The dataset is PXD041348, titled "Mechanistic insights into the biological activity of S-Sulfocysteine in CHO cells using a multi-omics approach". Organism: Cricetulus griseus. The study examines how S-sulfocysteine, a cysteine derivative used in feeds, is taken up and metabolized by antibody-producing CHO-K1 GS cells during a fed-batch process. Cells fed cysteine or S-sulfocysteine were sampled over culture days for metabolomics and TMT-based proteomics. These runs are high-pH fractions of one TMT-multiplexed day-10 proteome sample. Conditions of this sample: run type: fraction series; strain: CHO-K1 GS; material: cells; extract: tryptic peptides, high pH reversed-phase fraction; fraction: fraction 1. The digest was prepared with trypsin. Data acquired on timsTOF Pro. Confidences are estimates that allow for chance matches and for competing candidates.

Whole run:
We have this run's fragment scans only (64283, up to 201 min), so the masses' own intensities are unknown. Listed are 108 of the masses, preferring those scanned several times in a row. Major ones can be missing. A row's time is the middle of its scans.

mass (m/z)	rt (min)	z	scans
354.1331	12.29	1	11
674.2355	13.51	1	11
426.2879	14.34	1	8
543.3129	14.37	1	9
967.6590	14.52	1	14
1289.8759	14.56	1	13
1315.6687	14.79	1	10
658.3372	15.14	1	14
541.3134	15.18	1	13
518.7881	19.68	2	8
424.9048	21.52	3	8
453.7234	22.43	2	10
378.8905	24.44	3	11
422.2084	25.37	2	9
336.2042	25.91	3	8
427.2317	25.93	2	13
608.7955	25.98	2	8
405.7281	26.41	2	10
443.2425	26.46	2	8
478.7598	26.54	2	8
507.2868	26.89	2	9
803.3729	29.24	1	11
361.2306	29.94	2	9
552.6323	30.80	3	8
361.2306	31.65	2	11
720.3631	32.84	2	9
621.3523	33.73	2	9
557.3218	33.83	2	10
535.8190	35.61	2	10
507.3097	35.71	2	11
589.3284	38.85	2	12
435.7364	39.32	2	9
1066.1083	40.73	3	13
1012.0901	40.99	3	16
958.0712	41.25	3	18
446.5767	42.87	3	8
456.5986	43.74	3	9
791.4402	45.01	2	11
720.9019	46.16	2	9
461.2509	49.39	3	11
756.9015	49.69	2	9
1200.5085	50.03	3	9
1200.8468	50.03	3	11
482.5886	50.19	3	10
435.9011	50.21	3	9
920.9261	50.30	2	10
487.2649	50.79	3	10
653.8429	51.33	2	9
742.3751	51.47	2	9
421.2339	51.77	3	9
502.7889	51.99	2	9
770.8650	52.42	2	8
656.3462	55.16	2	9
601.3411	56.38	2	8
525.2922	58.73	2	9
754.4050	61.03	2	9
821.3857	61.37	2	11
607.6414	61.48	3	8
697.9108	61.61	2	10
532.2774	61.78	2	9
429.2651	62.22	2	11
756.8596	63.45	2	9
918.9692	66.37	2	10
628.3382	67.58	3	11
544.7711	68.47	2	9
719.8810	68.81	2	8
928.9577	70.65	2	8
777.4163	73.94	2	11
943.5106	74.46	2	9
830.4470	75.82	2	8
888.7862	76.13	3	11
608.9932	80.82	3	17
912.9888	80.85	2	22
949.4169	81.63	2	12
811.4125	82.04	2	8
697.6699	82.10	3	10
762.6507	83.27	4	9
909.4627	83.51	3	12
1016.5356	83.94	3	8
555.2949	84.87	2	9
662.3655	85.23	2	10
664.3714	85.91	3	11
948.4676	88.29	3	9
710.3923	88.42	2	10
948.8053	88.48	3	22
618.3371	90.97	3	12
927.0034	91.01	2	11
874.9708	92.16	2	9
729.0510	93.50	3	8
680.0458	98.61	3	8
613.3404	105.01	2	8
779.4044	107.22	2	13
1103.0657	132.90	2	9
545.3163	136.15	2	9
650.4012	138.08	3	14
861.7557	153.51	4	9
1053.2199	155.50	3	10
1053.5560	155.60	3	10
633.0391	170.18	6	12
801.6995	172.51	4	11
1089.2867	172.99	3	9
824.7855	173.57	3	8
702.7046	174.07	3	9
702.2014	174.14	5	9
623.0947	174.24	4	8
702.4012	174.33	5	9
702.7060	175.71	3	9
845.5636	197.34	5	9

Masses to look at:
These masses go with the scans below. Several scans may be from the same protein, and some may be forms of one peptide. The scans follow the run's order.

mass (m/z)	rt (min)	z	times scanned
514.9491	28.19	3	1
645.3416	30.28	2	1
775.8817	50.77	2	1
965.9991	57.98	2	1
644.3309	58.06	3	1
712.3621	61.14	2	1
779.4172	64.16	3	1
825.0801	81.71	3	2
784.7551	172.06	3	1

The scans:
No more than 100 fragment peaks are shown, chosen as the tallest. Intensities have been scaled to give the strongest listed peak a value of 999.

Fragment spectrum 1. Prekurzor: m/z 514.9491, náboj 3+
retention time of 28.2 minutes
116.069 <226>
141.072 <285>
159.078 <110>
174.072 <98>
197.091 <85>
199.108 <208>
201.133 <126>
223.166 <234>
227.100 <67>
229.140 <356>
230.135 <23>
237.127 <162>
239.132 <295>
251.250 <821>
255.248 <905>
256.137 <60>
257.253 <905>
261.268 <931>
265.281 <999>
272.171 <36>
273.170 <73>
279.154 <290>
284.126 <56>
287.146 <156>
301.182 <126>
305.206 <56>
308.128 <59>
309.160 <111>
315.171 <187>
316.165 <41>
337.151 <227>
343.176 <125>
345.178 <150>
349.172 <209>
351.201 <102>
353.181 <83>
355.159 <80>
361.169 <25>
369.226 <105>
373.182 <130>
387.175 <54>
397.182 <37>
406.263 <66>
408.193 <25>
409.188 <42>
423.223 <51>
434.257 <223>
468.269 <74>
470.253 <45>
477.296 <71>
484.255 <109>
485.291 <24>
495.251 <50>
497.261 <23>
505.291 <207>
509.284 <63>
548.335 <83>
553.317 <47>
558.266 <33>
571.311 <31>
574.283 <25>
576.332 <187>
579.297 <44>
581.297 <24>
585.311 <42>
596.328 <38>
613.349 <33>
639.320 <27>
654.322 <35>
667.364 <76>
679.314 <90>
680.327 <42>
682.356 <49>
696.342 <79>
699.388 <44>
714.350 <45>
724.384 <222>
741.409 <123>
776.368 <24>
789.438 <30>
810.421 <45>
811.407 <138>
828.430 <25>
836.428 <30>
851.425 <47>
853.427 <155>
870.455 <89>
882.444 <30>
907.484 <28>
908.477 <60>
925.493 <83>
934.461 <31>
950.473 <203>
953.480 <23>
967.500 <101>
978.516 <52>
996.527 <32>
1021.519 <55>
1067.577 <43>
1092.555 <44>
First choice: [TMTpro]-EAAPEGAQGRPR
P(correct): 99%
Next best: none
From: Alpha-taxilin (Txlna, G3H949)
Annotated peaks: 434.257 is b1; 724.384 is y7-NH3; 505.291 is b2; 950.473 is y9-NH3; 576.332 is b3; 853.427 is y8-NH3; 741.409 is y7; 484.255 is y9^2+; 967.500 is y9; 870.455 is y8; 548.335 is a3; 667.364 is y6-NH3; 468.269 is y4-NH3; 477.296 is a2; 406.263 is a1; 1021.519 is y10-NH3; 1092.555 is y11-NH3; 596.328 is y5-NH3; 272.171 is y2; 613.349 is y5; 485.291 is y4

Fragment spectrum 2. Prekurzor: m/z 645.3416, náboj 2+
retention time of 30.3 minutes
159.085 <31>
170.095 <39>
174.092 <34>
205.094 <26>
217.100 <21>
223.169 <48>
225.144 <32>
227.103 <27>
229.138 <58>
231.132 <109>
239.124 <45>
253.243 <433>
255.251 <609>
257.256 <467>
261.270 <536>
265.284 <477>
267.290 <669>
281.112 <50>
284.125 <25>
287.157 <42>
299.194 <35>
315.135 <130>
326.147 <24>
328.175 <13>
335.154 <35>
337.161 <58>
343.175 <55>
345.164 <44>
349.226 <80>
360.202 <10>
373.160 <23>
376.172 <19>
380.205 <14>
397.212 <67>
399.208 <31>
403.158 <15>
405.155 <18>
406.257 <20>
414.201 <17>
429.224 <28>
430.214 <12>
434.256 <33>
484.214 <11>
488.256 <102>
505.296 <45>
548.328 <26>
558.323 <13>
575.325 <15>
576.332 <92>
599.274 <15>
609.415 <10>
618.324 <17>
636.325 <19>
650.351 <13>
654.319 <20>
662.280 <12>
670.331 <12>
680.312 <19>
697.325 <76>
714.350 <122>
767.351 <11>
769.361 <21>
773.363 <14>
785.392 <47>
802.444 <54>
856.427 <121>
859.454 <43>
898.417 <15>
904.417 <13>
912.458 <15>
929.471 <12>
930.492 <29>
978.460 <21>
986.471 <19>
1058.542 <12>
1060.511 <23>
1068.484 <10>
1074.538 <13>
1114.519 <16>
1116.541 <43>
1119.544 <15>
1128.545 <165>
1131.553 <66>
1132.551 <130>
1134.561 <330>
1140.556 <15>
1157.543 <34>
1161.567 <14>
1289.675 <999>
Compared with scan 1, the neutral mass is about 253.16 Da lighter. The peaks in common include scan 1's b1, b2 and b3. Shifted by that mass: that scan's y5 to 360.202 (y3 here), y7 to 488.256 (y5 here), y9 to 714.350 (y7 here).
First choice: [TMTpro]-EAAPEGAQGR
P(correct): 85%
Next best: none
From: Alpha-taxilin (Txlna, G3H949)
Annotated peaks: 1289.675 is precursor; 714.350 is y7; 856.427 is y9; 488.256 is y5; 576.332 is b3; 697.325 is y7-NH3; 343.175 is y3-NH3; 785.392 is y8; 505.296 is b2; 859.454 is b6; 434.256 is b1; 930.492 is b7; 548.328 is a3; 406.257 is a1; 636.325 is precursor-H2O^2+; 912.458 is b7-H2O; 558.323 is b3-H2O; 1058.542 is b8; 360.202 is y3

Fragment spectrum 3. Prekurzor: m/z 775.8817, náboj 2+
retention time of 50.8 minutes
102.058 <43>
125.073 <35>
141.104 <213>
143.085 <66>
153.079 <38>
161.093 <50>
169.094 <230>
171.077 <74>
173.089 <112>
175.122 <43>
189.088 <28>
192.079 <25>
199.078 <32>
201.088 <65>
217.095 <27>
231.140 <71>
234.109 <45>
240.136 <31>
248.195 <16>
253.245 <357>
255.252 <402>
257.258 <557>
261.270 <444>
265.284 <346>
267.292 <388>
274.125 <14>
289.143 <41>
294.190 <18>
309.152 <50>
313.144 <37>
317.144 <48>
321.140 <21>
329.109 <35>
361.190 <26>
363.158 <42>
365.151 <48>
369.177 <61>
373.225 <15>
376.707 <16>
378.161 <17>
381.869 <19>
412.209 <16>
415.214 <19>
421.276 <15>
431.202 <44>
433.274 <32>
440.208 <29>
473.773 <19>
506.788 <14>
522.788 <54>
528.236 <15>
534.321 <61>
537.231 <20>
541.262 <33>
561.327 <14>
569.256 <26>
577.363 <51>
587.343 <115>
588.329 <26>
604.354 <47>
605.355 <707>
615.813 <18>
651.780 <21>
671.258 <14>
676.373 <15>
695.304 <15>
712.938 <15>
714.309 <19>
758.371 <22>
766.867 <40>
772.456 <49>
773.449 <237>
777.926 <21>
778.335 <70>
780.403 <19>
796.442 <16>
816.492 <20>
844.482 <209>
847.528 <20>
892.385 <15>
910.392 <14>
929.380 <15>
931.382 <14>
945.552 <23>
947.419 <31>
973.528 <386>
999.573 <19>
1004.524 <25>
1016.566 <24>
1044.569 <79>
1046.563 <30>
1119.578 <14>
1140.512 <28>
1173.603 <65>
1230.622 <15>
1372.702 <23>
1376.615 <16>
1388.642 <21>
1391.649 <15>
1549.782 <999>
First choice: [TMTpro]-QTAPAAEAEGSTN
P(correct): 99%
Next best: none
From: Alpha-taxilin (Txlna, G3H949)
Annotated peaks: 605.355 is b3; 973.528 is b7; 773.449 is b5; 844.482 is b6; 587.343 is b3-H2O; 1044.569 is b8; 778.335 is y8; 1173.603 is b9; 369.177 is internal PAAE; 534.321 is b2; 577.363 is a3; 234.109 is y2; 766.867 is precursor-H2O^2+; 433.274 is b1; 240.136 is internal APA; 588.329 is b3-NH3; 569.256 is internal PAAEAE; 1016.566 is a8; 321.140 is y3; 816.492 is a6; 378.161 is y4; 1230.622 is b10; 929.380 is y10-NH3

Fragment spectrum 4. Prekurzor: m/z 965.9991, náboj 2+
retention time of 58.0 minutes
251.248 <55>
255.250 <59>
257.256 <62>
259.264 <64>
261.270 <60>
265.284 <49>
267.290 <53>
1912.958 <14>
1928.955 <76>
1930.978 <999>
First choice: [TMTpro]-EQGLESPGAQPSSSPR
P(correct): 60%
Next best: none
From: Alpha-taxilin (Txlna, G3H949), if the peptide is right
Annotated peaks: 1930.978 is precursor

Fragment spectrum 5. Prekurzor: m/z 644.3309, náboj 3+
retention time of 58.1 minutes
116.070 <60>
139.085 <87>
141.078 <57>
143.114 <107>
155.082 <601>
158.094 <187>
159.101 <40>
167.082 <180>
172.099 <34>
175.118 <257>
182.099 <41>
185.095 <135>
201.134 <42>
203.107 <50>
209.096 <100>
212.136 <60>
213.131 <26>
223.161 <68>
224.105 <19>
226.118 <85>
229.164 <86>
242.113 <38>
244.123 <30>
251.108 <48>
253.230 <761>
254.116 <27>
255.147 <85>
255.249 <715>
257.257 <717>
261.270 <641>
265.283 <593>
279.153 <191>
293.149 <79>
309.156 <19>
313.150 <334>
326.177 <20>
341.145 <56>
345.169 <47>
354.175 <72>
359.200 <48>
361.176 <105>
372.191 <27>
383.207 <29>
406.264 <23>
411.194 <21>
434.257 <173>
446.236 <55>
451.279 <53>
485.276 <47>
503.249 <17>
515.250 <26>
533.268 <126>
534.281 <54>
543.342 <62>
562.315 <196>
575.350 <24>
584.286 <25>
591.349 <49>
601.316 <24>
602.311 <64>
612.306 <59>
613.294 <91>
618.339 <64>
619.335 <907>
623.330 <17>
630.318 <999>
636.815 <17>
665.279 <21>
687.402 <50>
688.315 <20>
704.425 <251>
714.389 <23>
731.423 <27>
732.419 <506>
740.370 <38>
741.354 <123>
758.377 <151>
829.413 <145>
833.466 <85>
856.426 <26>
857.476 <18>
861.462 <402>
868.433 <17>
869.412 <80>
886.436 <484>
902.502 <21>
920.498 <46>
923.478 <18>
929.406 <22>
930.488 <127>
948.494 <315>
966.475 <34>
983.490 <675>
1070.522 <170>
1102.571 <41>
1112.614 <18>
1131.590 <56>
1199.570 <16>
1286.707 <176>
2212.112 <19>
First choice: [TMTpro]-EQGLESPGAQPSSSPR
P(correct): 99%
Next best: none
From: Alpha-taxilin (Txlna, G3H949)
Annotated peaks: 630.318 is y6; 619.335 is b3; 983.490 is y10; 155.082 is internal PG; 732.419 is b4; 886.436 is y9; 861.462 is b5; 313.150 is internal QPS; 948.494 is b6; 175.118 is y1; 704.425 is a4; 562.315 is b2; 158.094 is y1-NH3; 434.257 is b1; 1070.522 is y11; 758.377 is y7; 829.413 is y8; 930.488 is b6-H2O; 533.268 is y5; 741.354 is y7-NH3; 613.294 is y6-NH3; 255.147 is y2-NH3; 226.118 is internal QP; 833.466 is a5; 869.412 is y9-NH3; 354.175 is internal PGAQ; 602.311 is b3-NH3; 612.306 is y6-H2O; 446.236 is y4; 359.200 is y3; 920.498 is a6; 1102.571 is b8; 740.370 is y7-H2O; 242.113 is internal SPG; 515.250 is y5-H2O; 406.264 is a1; 868.433 is y9-H2O; 1199.570 is y12

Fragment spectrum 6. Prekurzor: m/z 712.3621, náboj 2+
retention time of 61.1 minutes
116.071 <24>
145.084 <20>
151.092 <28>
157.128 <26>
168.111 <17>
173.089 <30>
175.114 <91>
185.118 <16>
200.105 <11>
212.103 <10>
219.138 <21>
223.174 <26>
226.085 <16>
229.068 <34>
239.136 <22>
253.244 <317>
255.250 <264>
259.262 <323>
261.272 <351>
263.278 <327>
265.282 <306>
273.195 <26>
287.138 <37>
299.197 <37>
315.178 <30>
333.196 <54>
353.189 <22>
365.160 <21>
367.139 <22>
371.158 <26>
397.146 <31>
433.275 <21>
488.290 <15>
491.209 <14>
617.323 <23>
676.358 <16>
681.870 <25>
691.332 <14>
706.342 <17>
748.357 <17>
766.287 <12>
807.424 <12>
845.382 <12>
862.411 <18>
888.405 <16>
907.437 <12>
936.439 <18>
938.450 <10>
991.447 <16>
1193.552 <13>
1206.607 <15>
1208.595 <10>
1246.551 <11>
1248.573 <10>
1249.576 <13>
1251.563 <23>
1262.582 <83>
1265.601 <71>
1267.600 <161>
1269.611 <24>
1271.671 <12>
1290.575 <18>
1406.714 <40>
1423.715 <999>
First choice: [TMTpro]-QENMELAER
P(correct): 90%
Next best: none
From: Alpha-taxilin (Txlna, G3H949)
Annotated peaks: 1423.715 is precursor; 287.138 is y2-NH3; 617.323 is y5; 433.275 is b1; 936.439 is b5; 862.411 is y7; 748.357 is y6; 991.447 is y8; 676.358 is b3; 488.290 is y4; 845.382 is y7-NH3

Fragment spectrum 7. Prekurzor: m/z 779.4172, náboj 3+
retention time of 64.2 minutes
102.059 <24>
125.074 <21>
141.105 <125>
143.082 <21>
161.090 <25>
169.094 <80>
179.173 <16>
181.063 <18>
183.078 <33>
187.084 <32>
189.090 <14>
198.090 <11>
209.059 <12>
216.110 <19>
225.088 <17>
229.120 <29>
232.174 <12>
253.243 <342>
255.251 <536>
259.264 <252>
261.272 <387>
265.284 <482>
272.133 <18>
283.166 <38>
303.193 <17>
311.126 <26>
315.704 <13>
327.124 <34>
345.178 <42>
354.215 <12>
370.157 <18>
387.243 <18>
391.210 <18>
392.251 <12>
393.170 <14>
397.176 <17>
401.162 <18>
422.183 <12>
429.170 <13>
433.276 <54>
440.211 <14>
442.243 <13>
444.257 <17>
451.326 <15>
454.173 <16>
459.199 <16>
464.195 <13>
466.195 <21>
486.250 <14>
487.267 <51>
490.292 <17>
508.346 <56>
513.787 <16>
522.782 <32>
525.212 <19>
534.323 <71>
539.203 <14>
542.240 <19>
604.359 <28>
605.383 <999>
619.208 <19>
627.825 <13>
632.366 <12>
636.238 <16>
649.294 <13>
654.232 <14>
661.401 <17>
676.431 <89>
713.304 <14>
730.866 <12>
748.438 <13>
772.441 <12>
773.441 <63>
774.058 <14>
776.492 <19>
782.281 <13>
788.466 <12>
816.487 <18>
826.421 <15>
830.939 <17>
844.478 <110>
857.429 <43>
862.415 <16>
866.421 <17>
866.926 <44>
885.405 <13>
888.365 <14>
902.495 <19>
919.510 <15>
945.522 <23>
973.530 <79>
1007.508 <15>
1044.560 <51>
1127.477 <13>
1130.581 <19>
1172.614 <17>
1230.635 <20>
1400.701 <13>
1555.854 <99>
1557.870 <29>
Compared with scan 3, this peptide measures about 785.48 Da heavier. The peaks in common include scan 3's b1, b2, b5, b6, b7, b8 and b10.
First choice: [TMTpro]-QTAPAAEAEGSTNQAPGK[TMTpro]
P(correct): 99%
Next best: none
From: Alpha-taxilin (Txlna, G3H949)
Annotated peaks: 605.383 is y3; 844.478 is b6; 676.431 is y4; 973.530 is b7; 534.323 is b2; 773.441 is b5; 508.346 is y2; 433.276 is b1; 1044.560 is b8; 857.429 is y15-H2O^2+; 1230.635 is b10; 816.487 is a6; 451.326 is y1; 1400.701 is b12-H2O

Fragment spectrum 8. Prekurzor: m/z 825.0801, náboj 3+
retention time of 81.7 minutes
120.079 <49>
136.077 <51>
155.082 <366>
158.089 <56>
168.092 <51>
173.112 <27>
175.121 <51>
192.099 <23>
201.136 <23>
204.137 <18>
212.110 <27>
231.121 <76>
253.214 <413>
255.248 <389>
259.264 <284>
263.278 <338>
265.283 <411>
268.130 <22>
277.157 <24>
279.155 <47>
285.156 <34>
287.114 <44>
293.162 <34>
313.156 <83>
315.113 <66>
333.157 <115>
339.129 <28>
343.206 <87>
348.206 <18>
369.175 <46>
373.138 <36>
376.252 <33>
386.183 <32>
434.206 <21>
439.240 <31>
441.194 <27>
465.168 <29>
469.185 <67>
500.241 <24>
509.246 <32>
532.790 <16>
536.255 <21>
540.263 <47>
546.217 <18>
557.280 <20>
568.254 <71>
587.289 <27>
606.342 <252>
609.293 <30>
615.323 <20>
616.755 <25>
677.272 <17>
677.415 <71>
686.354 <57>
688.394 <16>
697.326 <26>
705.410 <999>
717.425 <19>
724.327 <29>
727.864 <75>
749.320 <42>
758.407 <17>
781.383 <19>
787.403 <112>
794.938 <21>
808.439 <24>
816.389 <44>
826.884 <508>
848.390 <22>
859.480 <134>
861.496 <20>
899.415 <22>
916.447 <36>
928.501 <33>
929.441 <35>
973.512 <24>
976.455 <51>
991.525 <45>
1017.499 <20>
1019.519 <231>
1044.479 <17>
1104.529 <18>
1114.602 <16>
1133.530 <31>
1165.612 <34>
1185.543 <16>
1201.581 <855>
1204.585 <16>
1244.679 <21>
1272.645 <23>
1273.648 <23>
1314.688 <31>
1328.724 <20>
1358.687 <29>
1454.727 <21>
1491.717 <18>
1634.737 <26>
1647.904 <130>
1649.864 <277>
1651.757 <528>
First choice: [TMTpro]-ATEVPGC[Carbamidomethyl]PGVPSTETAGQTGPR
P(correct): 99%
Next best: none
From: Alpha-taxilin (Txlna, G3H949)
Annotated peaks: 705.410 is b4; 1201.581 is y12; 606.342 is b3; 1019.519 is b7; 859.480 is b6; 787.403 is y8; 727.864 is y15^2+; 677.415 is a4; 568.254 is internal PGC[Carbamidomethyl]PGV; 469.185 is internal PGC[Carbamidomethyl]PG; 315.113 is internal PGC[Carbamidomethyl]; 686.354 is y7; 175.121 is y1; 991.525 is a7; 916.447 is y9; 376.252 is b1; 509.246 is y10^2+; 500.241 is y10-H2O^2+; 1273.648 is b10 M+1; 1272.645 is b10; 899.415 is y9-NH3; 1454.727 is y15; 615.323 is y6; 1017.499 is y10; 1104.529 is y11

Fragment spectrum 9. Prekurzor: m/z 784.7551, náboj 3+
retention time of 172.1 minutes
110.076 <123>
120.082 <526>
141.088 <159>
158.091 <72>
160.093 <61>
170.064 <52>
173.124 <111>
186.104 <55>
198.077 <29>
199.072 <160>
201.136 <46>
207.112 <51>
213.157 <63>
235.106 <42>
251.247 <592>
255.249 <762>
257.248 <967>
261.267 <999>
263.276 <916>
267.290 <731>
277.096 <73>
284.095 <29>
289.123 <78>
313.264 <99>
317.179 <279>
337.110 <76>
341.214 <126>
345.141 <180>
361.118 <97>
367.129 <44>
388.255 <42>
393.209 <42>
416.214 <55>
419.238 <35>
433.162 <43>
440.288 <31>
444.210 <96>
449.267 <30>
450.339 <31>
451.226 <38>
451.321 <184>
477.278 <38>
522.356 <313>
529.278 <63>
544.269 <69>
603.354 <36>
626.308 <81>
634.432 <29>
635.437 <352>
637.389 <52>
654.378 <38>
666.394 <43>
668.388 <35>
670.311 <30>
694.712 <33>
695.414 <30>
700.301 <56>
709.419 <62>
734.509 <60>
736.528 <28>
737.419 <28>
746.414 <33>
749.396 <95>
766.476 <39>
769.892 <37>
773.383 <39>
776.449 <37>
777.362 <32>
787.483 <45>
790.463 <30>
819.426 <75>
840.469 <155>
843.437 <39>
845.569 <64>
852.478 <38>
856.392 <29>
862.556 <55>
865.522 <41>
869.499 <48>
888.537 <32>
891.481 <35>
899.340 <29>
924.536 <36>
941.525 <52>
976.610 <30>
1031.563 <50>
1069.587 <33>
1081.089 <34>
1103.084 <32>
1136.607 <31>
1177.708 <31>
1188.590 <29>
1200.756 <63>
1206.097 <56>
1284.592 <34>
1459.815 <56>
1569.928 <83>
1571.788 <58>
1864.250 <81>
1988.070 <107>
First choice: [Acetyl]-SSAGVLSFAQQGWEQVLAK[TMTpro]
P(correct): 90%
Next best: none
From: Sec1 family domain containing 2 (Scfd2, A0A8C2M026)
Annotated peaks: 120.082 is immonium F; 635.437 is y3; 522.356 is y2; 451.321 is y1; 345.141 is b4; 199.072 is b2-H2O; 444.210 is b5; 626.308 is b7-H2O; 734.509 is y4; 862.556 is y5; 416.214 is a5; 773.383 is b8-H2O

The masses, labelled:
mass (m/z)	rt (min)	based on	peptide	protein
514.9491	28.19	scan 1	[TMTpro]-EAAPEGAQGRPR	Txlna
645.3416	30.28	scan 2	[TMTpro]-EAAPEGAQGR	Txlna
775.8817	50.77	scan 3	[TMTpro]-QTAPAAEAEGSTN	Txlna
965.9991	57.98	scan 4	[TMTpro]-EQGLESPGAQPSSSPR (uncertain)	Txlna, if the peptide is right
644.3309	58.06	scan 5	[TMTpro]-EQGLESPGAQPSSSPR	Txlna
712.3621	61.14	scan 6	[TMTpro]-QENMELAER	Txlna
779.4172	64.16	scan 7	[TMTpro]-QTAPAAEAEGSTNQAPGK[TMTpro]	Txlna
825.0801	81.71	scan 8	[TMTpro]-ATEVPGC[Carbamidomethyl]PGVPSTETAGQTGPR	Txlna
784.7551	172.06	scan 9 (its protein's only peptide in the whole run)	[Acetyl]-SSAGVLSFAQQGWEQVLAK[TMTpro]	Scfd2 (rests on one peptide)

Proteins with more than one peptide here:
- Scans 1, 2, 3, 5, 6, 7 and 8: 7 peptides of Alpha-taxilin (Txlna, G3H949). These scans cover residues 24-53, 300-308 and 513-550 of its 557 residues. Scan 4 may belong here too.